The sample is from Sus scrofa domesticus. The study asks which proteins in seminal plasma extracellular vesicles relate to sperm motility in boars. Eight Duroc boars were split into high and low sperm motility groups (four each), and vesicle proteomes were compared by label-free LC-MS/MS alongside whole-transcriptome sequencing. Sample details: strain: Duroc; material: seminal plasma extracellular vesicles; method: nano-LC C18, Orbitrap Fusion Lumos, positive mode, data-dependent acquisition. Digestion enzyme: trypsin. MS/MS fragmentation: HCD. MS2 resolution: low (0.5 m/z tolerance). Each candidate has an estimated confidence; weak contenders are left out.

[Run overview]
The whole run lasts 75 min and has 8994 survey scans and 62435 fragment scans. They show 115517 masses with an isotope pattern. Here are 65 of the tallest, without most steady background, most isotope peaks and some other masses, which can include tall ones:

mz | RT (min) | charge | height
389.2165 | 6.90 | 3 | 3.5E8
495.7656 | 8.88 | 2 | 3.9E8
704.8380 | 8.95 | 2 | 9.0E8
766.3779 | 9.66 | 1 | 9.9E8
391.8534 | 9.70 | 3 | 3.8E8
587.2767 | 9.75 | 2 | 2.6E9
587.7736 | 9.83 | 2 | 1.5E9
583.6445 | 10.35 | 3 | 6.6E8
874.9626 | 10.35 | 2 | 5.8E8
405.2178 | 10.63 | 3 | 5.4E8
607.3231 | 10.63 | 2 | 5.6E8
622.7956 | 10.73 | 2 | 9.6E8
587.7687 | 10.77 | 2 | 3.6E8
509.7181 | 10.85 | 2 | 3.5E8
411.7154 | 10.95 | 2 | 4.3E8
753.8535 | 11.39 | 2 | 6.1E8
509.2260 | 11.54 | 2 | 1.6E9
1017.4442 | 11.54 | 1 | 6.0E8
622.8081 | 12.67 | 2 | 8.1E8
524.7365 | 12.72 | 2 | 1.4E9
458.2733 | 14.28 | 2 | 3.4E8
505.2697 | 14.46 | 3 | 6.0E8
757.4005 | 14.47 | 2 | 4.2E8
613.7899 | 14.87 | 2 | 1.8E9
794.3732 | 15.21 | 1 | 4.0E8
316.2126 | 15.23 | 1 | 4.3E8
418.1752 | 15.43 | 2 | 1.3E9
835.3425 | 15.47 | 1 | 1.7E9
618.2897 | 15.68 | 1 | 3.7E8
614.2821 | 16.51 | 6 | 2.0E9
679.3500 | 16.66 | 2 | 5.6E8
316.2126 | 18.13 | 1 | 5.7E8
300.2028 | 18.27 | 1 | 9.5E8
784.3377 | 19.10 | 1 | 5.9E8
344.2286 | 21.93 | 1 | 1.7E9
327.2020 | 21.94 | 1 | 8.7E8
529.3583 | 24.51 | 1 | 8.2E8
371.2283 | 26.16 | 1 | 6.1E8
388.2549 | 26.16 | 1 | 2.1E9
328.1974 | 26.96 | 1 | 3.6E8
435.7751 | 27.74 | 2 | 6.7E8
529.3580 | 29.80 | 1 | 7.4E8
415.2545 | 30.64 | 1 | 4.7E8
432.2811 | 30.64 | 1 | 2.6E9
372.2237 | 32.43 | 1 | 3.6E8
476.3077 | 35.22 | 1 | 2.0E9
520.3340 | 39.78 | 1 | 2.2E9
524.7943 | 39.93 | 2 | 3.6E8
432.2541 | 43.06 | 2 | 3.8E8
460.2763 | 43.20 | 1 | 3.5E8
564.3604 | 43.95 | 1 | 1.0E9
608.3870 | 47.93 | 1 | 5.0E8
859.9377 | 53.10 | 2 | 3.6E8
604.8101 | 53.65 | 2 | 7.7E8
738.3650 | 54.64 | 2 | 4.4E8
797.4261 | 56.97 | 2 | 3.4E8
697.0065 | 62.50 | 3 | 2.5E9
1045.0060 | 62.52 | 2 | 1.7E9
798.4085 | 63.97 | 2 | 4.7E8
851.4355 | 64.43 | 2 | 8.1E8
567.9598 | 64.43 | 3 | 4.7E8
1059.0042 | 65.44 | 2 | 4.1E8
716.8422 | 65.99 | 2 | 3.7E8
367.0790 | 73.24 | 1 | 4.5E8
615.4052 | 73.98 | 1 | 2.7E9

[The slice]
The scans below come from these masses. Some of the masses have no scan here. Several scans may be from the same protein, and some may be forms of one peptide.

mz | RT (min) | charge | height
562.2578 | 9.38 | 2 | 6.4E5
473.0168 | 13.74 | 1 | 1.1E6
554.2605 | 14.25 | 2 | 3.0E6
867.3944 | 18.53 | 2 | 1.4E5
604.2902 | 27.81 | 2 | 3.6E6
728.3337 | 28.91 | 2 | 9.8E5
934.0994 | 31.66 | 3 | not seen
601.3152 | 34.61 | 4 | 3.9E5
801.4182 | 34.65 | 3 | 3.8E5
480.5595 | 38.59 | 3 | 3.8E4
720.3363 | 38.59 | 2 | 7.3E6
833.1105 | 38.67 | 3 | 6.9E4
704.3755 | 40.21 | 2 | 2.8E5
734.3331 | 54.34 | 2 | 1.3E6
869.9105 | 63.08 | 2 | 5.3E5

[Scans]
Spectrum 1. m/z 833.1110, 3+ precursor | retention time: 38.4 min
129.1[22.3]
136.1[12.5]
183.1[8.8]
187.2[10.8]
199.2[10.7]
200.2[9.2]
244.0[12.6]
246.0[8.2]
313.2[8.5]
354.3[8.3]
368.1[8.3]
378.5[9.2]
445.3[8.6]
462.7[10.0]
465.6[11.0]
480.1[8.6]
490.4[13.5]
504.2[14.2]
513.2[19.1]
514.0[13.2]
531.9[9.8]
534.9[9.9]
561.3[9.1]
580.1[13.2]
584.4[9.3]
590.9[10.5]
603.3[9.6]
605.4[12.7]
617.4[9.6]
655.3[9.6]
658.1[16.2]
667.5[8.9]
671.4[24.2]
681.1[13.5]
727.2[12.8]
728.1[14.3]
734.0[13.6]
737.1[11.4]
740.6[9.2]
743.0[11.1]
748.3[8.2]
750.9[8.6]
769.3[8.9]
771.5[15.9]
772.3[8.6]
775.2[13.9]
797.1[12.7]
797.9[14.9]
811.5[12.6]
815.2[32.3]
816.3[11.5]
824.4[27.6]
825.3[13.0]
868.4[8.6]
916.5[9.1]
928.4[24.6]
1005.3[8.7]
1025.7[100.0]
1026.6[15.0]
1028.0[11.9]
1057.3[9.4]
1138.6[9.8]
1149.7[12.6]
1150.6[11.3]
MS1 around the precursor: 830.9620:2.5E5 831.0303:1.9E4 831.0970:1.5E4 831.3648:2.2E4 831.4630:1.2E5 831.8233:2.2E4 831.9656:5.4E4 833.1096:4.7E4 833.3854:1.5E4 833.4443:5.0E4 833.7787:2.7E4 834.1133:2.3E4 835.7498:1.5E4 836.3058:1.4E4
Candidates:
* AKGQTREPQVYTLPPPTEELSR: 99%
From: IgG heavy chain (IGHG, L8B0Y6)
Peaks accounted for:
129.1  b3 2+
136.1  Y immonium
183.1  b2-NH3
504.2  y4
671.4  b12-H2O 2+ or y17 3+
737.1  b13 2+
771.5  b7
815.2  y14 2+
868.4  b8
928.4  y8 or y16 2+
1025.7  y9
1026.6  y9 isotope
1057.3  y18 2+
1138.6  y10
1149.7  y20 2+

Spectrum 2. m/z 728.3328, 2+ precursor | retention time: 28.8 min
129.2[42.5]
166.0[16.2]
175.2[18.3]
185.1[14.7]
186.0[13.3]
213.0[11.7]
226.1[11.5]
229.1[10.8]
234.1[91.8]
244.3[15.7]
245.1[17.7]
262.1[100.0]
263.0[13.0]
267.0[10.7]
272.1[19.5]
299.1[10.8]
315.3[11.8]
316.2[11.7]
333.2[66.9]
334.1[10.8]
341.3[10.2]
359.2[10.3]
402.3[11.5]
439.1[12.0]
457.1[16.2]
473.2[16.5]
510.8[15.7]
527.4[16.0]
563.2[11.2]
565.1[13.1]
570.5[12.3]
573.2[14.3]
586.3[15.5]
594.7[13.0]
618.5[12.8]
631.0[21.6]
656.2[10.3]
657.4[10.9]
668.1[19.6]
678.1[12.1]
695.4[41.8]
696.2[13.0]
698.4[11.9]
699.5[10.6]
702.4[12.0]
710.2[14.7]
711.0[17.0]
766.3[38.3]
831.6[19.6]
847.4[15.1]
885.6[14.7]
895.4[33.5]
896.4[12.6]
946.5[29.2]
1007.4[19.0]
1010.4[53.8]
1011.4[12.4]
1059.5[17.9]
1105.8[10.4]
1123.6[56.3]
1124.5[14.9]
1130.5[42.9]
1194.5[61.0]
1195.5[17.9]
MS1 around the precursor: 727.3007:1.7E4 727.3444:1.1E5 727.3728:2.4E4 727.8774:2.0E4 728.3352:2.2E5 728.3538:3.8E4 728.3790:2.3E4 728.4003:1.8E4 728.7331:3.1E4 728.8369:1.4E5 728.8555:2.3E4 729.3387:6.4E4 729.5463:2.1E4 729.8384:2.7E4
Candidates:
* NFALDEAGQRSTM(+15.99): 99%
From: Plasma membrane ascorbate-dependent reductase CYBRD1 (A0A481BNG1)
Peaks accounted for:
166.0  y1
234.1  a2
245.1  b2-NH3
262.1  b2
267.0  y2
333.2  b3
695.4  y6
696.2  y6 isotope
766.3  y7
895.4  y8
896.4  y8 isotope
946.5  b9
1010.4  y9
1011.4  y9 isotope
1123.6  y10
1124.5  y10 isotope
1194.5  y11
1195.5  y11 isotope

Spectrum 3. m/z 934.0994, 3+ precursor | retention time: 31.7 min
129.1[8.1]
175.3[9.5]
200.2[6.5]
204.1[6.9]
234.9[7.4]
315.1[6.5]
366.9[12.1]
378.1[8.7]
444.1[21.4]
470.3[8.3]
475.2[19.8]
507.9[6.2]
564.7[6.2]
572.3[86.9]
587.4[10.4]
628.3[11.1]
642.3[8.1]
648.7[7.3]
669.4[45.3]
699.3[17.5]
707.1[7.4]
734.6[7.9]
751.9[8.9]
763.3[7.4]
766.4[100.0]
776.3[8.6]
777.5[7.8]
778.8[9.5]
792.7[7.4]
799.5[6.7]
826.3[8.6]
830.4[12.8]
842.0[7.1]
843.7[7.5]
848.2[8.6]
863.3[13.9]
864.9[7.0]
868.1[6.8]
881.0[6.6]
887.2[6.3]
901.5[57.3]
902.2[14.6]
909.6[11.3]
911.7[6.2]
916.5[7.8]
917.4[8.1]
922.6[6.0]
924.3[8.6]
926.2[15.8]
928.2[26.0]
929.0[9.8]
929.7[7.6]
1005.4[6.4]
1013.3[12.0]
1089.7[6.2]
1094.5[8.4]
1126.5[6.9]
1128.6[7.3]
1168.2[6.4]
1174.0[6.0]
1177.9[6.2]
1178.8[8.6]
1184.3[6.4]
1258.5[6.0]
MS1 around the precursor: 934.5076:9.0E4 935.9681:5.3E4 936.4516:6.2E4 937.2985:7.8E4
Candidates:
* SC(+57.02)QM(+15.99)EFEEGMVEGRARGEELAALGK: 85%
* other: 15%
From: Dual specificity protein phosphatase 8 (DUSP8, A0A8D1UZG4)
Peaks accounted for:
129.1  y1-H2O
204.1  y2
444.1  y9 2+
572.3  y6
778.8  y15 2+
830.4  y8
887.2  y9

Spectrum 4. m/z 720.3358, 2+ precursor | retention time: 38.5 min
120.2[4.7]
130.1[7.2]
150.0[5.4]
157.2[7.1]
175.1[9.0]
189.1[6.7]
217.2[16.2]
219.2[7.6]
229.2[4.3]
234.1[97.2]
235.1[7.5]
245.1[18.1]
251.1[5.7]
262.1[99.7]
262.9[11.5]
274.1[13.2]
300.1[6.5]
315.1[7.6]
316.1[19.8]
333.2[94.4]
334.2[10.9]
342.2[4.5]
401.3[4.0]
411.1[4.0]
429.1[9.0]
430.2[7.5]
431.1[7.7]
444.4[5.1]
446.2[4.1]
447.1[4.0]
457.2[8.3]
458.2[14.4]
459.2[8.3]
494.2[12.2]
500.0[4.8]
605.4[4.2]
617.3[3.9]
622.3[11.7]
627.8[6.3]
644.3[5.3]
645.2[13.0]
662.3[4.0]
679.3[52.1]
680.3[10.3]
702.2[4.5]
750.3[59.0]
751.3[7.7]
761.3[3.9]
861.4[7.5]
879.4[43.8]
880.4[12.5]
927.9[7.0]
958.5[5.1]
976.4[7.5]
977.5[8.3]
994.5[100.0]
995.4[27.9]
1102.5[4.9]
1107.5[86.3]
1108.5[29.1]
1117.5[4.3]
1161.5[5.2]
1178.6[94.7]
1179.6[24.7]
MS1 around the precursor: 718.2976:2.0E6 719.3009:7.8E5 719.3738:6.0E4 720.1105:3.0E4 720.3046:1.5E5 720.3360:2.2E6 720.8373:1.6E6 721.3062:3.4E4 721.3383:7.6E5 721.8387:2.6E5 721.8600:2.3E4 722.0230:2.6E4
Compared with scan 2, the neutral mass is about 15.99 Da lighter. Recurring here: scan 2's b2 and b3. Shifted by that mass: scan 2's y1 to 150.0, y2 to 251.1, y6 to 679.3, y7 to 750.3, y8 to 879.4.
Candidates:
* NFALDEAGQRSTM: 99%
From: Plasma membrane ascorbate-dependent reductase CYBRD1 (A0A481BNG1)
Peaks accounted for:
120.2  F immonium
150.0  y1
234.1  a2
245.1  b2-NH3
251.1  y2
262.1  b2
315.1  b3-H2O
316.1  b3-NH3
333.2  b3
429.1  b4-NH3
446.2  b4
494.2  y4
622.3  y5
679.3  y6
680.3  y6 isotope
750.3  y7
751.3  y7 isotope
761.3  b7
861.4  y8-H2O
879.4  y8
880.4  y8 isotope
976.4  y9-H2O
994.5  y9
995.4  y9 isotope
1102.5  b10
1107.5  y10
1108.5  y10 isotope
1178.6  y11
1179.6  y11 isotope

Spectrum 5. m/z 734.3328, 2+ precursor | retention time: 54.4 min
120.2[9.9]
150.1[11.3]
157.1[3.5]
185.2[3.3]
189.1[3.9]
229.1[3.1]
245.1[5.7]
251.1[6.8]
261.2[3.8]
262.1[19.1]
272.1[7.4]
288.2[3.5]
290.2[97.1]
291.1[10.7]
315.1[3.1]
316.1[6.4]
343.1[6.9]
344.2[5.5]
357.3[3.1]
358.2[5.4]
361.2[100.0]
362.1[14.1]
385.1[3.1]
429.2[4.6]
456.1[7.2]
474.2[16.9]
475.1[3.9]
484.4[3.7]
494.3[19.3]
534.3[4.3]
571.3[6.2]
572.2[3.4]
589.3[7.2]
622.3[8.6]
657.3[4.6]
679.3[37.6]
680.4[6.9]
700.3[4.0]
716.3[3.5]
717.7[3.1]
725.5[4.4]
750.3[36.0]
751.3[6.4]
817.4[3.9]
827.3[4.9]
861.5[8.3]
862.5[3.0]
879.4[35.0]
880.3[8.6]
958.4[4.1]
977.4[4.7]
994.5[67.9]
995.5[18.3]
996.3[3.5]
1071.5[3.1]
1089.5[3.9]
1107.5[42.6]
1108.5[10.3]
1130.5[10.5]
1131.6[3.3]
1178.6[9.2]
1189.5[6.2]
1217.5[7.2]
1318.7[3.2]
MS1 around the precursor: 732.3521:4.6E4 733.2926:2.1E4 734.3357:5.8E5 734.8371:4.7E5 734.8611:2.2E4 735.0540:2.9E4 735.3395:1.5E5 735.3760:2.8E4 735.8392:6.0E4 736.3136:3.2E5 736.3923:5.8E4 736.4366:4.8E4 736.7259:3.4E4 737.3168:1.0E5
Relative to scan 4, the neutral mass is about 27.99 Da heavier. Shared peaks include scan 4's y4, y5, y6, y7, y8, y9, y10 and y11. Shifted by that mass: scan 4's b2 to 290.2, b3 to 361.2, b4 to 474.2, b10 to 1130.5.
Candidates:
* (+27.99)-NFALDEAGQRSTM: 75%
* other: 25%
From: Plasma membrane ascorbate-dependent reductase CYBRD1 (A0A481BNG1), if the peptide is right
Peaks accounted for:
120.2  F immonium
150.1  y1
251.1  y2
262.1  a2
272.1  b2-H2O
290.2  b2
343.1  b3-H2O
361.2  b3
362.1  b3 isotope
474.2  b4
475.1  b4 isotope
494.3  y4
571.3  b5-H2O
589.3  b5
622.3  y5
679.3  y6
680.4  y6 isotope
700.3  b6-H2O
725.5  precursor-H2O 2+
750.3  y7
751.3  y7 isotope
879.4  y8
880.3  y8 isotope
977.4  y9-NH3
994.5  y9
995.5  y9 isotope
1089.5  y10-H2O
1107.5  y10
1108.5  y10 isotope
1130.5  b10
1131.6  b10 isotope
1178.6  y11
1217.5  b11
1318.7  b12

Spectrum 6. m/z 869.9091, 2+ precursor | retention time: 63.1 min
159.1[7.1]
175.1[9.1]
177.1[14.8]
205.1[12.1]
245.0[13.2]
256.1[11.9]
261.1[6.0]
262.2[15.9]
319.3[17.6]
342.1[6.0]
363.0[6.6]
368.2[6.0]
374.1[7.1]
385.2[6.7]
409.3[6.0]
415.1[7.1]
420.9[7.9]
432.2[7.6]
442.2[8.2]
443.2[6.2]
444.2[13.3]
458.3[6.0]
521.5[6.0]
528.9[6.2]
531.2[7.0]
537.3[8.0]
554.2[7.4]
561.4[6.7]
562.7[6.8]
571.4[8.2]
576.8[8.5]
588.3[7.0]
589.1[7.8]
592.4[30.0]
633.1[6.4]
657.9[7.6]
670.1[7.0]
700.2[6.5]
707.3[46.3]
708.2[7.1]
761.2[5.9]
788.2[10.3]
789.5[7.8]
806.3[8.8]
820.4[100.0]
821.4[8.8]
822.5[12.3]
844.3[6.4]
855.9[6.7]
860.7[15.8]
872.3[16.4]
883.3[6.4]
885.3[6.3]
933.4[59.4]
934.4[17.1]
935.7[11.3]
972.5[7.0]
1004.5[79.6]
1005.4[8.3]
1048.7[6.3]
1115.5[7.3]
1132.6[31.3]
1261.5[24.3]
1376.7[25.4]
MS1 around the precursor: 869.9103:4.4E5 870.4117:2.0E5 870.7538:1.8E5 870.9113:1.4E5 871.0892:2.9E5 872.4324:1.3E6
Candidates:
* GFGTDEQAIIDC(+57.02)LGSR: 99%
From: Annexin (A0A480XZU6)
Peaks accounted for:
175.1  y1
177.1  a2
205.1  b2
245.0  y2-NH3 or b3-NH3
262.2  y2 or b3
319.3  y3
415.1  y4-NH3
432.2  y4
589.1  b6-H2O
592.4  y5
707.3  y6
708.2  y6 isotope
806.3  b8
820.4  y7
821.4  y7 isotope
860.7  precursor-H2O 2+
933.4  y8
934.4  y8 isotope
1004.5  y9
1005.4  y9 isotope
1115.5  y10-NH3
1132.6  y10
1261.5  y11
1376.7  y12

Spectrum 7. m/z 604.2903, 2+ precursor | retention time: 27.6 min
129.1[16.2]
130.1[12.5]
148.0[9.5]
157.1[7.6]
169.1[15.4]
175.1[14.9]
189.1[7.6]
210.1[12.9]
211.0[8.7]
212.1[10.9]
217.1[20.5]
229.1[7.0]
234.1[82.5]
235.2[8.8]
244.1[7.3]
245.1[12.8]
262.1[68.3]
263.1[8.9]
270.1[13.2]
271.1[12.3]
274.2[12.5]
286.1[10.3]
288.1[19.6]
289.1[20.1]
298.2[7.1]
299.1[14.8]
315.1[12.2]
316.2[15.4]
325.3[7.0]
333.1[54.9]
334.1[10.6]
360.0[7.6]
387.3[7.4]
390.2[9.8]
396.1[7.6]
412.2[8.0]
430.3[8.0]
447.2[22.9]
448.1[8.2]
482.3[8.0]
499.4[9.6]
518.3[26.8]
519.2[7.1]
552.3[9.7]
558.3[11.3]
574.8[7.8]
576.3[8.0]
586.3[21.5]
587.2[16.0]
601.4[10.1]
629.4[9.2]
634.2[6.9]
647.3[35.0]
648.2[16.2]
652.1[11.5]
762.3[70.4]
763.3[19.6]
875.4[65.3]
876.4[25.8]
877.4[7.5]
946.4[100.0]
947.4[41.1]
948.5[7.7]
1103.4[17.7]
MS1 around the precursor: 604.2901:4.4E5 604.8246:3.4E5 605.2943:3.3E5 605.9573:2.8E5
Against scan 4, the neutral mass is about 232.09 Da lighter. Shared peaks include scan 4's b3. Shifted by that mass: scan 4's y5 to 390.2 (y3 here), y6 to 447.2 (y4 here), y7 to 518.3 (y5 here), y8 to 647.3 (y6 here), y9 to 762.3 (y7 here).
Candidates:
* NFALDEAGQRS: 99%
From: Plasma membrane ascorbate-dependent reductase CYBRD1 (A0A481BNG1)
Peaks accounted for:
234.1  a2
245.1  b2-NH3 or y2-NH3
262.1  y2 or b2
315.1  b3-H2O
316.2  b3-NH3
333.1  b3
390.2  y3
430.3  y4-NH3
447.2  y4
448.1  y4 isotope
518.3  y5
519.2  y5 isotope
647.3  y6
648.2  y6 isotope
762.3  y7
763.3  y7 isotope
875.4  y8
876.4  y8 isotope
946.4  y9
947.4  y9 isotope

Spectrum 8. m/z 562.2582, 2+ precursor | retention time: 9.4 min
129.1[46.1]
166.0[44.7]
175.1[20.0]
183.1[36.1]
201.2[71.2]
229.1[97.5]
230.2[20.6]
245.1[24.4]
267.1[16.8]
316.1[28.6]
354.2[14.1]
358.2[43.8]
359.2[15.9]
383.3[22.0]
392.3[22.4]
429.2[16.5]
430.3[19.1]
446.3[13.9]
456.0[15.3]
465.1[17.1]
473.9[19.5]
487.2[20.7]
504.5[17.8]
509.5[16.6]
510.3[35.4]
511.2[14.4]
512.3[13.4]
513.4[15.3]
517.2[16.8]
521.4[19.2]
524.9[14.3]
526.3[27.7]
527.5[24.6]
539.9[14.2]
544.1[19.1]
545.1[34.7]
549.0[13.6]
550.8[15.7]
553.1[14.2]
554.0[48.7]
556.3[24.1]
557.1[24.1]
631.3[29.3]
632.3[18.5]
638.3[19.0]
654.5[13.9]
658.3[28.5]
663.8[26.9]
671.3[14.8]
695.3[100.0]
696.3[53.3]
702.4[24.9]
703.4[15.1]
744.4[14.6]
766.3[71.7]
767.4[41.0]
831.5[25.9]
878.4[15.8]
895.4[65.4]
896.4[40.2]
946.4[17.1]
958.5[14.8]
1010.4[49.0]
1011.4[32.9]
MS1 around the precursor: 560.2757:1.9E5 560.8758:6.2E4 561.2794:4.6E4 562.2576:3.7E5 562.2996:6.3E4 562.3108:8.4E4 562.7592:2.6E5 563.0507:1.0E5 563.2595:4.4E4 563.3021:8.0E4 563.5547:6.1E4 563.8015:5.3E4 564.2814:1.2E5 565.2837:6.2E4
Compared with scan 2, the neutral mass is about 332.15 Da lighter. The peaks in common include scan 2's y1, y2, y6, y7, y8 and y9.
Candidates:
* LDEAGQRSTM(+15.99): 99%
From: Plasma membrane ascorbate-dependent reductase CYBRD1 (A0A481BNG1)
Peaks accounted for:
166.0  y1
201.2  a2
229.1  b2
267.1  y2
354.2  y3
358.2  b3
429.2  b4
510.3  y4
511.2  y4 isotope
638.3  y5
695.3  y6
696.3  y6 isotope
766.3  y7
767.4  y7 isotope
895.4  y8
896.4  y8 isotope
958.5  b9
1010.4  y9
1011.4  y9 isotope

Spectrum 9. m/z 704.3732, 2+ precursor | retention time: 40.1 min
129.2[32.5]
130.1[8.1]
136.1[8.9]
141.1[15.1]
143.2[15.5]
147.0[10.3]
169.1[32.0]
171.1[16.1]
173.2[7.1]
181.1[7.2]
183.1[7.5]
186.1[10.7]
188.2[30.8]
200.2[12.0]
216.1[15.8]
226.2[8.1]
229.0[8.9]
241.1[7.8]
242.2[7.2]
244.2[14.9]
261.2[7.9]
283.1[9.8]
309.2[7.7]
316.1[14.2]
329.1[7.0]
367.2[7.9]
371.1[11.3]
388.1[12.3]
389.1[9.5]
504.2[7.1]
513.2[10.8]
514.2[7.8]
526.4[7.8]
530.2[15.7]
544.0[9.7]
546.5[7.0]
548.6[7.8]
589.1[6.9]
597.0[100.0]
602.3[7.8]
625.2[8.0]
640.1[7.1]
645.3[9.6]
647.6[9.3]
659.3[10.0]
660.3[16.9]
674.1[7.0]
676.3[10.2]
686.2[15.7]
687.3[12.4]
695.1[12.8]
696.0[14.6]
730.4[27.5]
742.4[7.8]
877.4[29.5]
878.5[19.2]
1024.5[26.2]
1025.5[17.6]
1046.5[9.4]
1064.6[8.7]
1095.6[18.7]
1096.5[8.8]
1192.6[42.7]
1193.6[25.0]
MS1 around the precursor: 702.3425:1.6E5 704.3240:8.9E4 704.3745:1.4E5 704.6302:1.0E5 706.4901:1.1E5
Candidates:
* NTPAFFAERLNK: 99%
From: Annexin (A0A480XZU6)
Peaks accounted for:
129.2  y1-H2O
147.0  y1
188.2  a2
216.1  b2
244.2  y2-NH3
261.2  y2
367.2  b4-NH3
530.2  y4
548.6  y9 2+
597.0  y10 2+
647.6  y11 2+
659.3  y5
660.3  b6-H2O
730.4  y6
877.4  y7
878.5  y7 isotope
1024.5  y8
1025.5  y8 isotope
1095.6  y9
1096.5  y9 isotope
1192.6  y10
1193.6  y10 isotope

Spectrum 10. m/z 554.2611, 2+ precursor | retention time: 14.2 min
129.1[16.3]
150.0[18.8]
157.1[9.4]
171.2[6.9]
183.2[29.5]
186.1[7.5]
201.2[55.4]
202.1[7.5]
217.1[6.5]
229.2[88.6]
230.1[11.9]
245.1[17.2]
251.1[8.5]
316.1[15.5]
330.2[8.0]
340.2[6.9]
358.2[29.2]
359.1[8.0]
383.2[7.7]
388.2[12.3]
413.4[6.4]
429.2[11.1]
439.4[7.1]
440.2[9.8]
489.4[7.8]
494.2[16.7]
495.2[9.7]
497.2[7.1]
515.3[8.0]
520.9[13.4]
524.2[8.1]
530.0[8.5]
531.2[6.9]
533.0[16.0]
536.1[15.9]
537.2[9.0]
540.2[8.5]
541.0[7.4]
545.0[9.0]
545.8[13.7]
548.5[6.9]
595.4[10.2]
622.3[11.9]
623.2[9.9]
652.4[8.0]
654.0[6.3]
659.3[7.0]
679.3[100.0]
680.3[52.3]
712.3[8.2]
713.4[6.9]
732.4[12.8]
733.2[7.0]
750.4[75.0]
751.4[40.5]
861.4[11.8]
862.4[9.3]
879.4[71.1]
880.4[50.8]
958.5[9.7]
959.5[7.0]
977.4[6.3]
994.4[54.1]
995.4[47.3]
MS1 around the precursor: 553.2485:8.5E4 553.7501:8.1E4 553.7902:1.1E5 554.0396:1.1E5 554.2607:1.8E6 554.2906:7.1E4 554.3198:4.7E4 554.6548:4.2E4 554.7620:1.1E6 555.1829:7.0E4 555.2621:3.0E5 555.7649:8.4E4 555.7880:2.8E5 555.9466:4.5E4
Against scan 8, the neutral mass is about 15.99 Da lighter. Recurring here: scan 8's b2, b3, b4 and b9. Shifted by that mass: that scan's y1 to 150.0, y2 to 251.1, y4 to 494.2, y5 to 622.3, y6 to 679.3.
Candidates:
* LDEAGQRSTM: 99%
From: Plasma membrane ascorbate-dependent reductase CYBRD1 (A0A481BNG1)
Peaks accounted for:
150.0  y1
201.2  a2
229.2  b2
251.1  y2
330.2  a3
358.2  b3
359.1  b3 isotope
429.2  b4
440.2  y8 2+
494.2  y4
622.3  y5
679.3  y6
680.3  y6 isotope
732.4  y7-H2O
750.4  y7
751.4  y7 isotope
861.4  y8-H2O
879.4  y8
880.4  y8 isotope
958.5  b9
959.5  b9 isotope
977.4  y9-NH3
994.4  y9

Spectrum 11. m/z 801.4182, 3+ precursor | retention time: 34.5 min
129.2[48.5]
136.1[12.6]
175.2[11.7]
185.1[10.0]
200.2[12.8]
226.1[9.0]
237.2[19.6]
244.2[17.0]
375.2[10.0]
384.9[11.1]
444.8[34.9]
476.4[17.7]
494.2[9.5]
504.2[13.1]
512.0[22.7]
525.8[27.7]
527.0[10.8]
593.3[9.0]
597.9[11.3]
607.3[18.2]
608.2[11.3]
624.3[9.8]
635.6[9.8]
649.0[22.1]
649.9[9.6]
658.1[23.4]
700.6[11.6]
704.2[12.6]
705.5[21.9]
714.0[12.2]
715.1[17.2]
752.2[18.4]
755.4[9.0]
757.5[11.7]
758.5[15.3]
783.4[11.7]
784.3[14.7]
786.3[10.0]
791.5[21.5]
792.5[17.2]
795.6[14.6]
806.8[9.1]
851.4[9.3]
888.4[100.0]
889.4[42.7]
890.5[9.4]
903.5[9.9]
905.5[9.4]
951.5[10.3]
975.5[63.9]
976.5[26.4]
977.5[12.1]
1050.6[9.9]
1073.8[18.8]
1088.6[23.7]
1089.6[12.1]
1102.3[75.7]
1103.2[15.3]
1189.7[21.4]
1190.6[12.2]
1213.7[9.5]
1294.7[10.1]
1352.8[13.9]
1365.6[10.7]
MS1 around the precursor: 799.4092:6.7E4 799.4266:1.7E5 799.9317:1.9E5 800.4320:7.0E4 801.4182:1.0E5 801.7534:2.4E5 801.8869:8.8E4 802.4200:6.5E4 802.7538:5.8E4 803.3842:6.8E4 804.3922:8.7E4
Candidates:
* AKGPSREPQVYTLSPSAEELSR: 99%
From: a variant or close relative of IgG heavy chain (IGHG, L8B0Y6)
Peaks accounted for:
129.2  b3 2+
136.1  Y immonium
175.2  y1
200.2  b2
244.2  y2-H2O
375.2  y3
444.8  y8 2+
476.4  b9 2+
504.2  y4
525.8  b10 2+
607.3  b11 2+
658.1  b12 2+
705.5  b13-H2O 2+
791.5  y7
806.8  b15 2+
888.4  y8
889.4  y8 isotope
903.5  y16 2+
951.5  b9
975.5  y9
976.5  y9 isotope
1050.6  b10
1073.8  y19 2+
1088.6  y10
1089.6  y10 isotope
1102.3  y20 2+
1189.7  y11
1190.6  y11 isotope
1213.7  b11
1352.8  y12

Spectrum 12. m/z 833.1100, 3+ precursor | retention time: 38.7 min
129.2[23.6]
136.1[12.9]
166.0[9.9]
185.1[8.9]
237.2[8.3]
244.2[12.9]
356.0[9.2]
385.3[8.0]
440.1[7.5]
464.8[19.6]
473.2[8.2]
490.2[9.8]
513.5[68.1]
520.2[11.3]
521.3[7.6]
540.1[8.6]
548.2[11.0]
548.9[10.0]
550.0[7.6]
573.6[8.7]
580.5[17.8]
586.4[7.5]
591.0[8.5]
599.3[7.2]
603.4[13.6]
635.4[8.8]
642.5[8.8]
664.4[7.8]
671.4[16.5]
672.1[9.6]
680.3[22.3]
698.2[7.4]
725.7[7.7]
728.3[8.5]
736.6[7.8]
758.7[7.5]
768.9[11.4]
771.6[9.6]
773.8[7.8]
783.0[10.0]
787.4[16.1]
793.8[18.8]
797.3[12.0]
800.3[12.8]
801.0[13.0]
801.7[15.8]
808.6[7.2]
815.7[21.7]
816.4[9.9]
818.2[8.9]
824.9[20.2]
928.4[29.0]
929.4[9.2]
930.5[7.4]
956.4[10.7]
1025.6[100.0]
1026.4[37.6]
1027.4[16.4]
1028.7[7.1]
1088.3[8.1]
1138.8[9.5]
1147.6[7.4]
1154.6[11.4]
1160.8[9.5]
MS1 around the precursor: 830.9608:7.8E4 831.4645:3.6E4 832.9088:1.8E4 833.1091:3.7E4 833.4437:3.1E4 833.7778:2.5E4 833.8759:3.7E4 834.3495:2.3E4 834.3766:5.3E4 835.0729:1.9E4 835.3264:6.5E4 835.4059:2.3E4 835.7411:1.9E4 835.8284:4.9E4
Same precursor as scan 1 and at about the same time. Recurring here: that scan's b3 2+, b7, y9, y10 and y14 2+.
Candidates:
* AKGQTREPQVYTLPPPTEELSR: 90%
From: IgG heavy chain (IGHG, L8B0Y6)
Peaks accounted for:
129.2  b3 2+
136.1  Y immonium
385.3  b4
464.8  y8 2+
513.5  y9 2+
548.2  b10 2+
642.5  b6
671.4  b12-H2O 2+ or y17 3+
680.3  b12 2+
771.6  b7
815.7  y14 2+
824.9  b15-H2O 2+
928.4  y8
929.4  y8 isotope
1025.6  y9
1026.4  y9 isotope
1138.8  y10

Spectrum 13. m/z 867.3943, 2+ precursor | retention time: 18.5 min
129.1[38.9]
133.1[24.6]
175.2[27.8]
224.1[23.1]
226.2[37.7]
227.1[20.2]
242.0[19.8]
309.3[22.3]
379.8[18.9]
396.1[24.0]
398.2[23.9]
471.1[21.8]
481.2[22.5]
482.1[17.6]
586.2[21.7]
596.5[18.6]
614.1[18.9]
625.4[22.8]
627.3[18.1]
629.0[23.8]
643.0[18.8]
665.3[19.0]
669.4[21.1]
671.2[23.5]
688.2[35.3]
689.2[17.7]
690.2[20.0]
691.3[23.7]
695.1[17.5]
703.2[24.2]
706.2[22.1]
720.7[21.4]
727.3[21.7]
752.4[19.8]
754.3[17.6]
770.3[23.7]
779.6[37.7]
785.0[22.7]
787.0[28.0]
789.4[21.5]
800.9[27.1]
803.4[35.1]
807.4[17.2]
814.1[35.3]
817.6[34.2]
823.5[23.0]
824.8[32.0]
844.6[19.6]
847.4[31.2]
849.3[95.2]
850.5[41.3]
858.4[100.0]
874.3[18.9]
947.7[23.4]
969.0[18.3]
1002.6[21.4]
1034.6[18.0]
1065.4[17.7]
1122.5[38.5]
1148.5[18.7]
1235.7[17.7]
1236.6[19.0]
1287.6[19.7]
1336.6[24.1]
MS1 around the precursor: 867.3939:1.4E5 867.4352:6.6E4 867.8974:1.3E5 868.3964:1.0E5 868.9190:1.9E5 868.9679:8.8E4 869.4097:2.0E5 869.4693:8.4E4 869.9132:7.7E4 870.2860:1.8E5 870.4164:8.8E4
Candidates:
* DGPQTSNSC(+57.02)VKLQDAN: 99%
From: 1-phosphatidylinositol 4,5-bisphosphate phosphodiesterase (PLCB4, A0A287BD89)
Peaks accounted for:
133.1  y1
242.0  a3
398.2  b4
471.1  a5
481.2  b5-H2O
586.2  b6
671.2  y6-NH3
688.2  y6
689.2  y6 isotope
770.3  y7-NH3 or b8-NH3
858.4  precursor-H2O 2+
1034.6  y9
1148.5  y10
1235.7  y11
1287.6  b12
1336.6  y12

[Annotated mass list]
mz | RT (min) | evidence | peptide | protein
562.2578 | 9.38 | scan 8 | LDEAGQRSTM(+15.99) | Plasma membrane ascorbate-dependent reductase CYBRD1 (A0A481BNG1)
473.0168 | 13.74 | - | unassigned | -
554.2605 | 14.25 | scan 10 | LDEAGQRSTM | Plasma membrane ascorbate-dependent reductase CYBRD1 (A0A481BNG1)
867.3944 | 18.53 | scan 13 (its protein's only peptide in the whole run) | DGPQTSNSC(+57.02)VKLQDAN | PLCB4 (rests on one peptide)
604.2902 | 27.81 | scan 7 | NFALDEAGQRS | Plasma membrane ascorbate-dependent reductase CYBRD1 (A0A481BNG1)
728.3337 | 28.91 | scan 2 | NFALDEAGQRSTM(+15.99) | Plasma membrane ascorbate-dependent reductase CYBRD1 (A0A481BNG1)
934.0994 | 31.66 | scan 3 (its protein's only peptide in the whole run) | SC(+57.02)QM(+15.99)EFEEGMVEGRARGEELAALGK | DUSP8 (rests on one peptide)
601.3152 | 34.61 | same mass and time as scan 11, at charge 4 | AKGPSREPQVYTLSPSAEELSR | a variant or close relative of IGHG
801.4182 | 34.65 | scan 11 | AKGPSREPQVYTLSPSAEELSR | a variant or close relative of IGHG
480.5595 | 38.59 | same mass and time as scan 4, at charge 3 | NFALDEAGQRSTM | Plasma membrane ascorbate-dependent reductase CYBRD1 (A0A481BNG1)
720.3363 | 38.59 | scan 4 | NFALDEAGQRSTM | Plasma membrane ascorbate-dependent reductase CYBRD1 (A0A481BNG1)
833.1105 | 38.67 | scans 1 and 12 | AKGQTREPQVYTLPPPTEELSR | IGHG
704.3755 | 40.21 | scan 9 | NTPAFFAERLNK | Annexin (A0A480XZU6)
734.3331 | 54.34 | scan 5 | (+27.99)-NFALDEAGQRSTM (uncertain) | Plasma membrane ascorbate-dependent reductase CYBRD1 (A0A481BNG1), if the peptide is right
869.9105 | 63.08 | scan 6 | GFGTDEQAIIDC(+57.02)LGSR | Annexin (A0A480XZU6)

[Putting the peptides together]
- Scans 1, 11 and 12: 2 peptides of IgG heavy chain (IGHG, L8B0Y6) or of its close relatives.
- Scans 2, 4, 7, 8 and 10: 3 peptides of Plasma membrane ascorbate-dependent reductase CYBRD1 (A0A481BNG1). These scans cover residues 329-341 of its 341 residues. Scan 5 may belong here too.
- Scans 6 and 9: 2 peptides of Annexin (A0A480XZU6). These scans cover residues 294-309 and 510-521 of its 584 residues.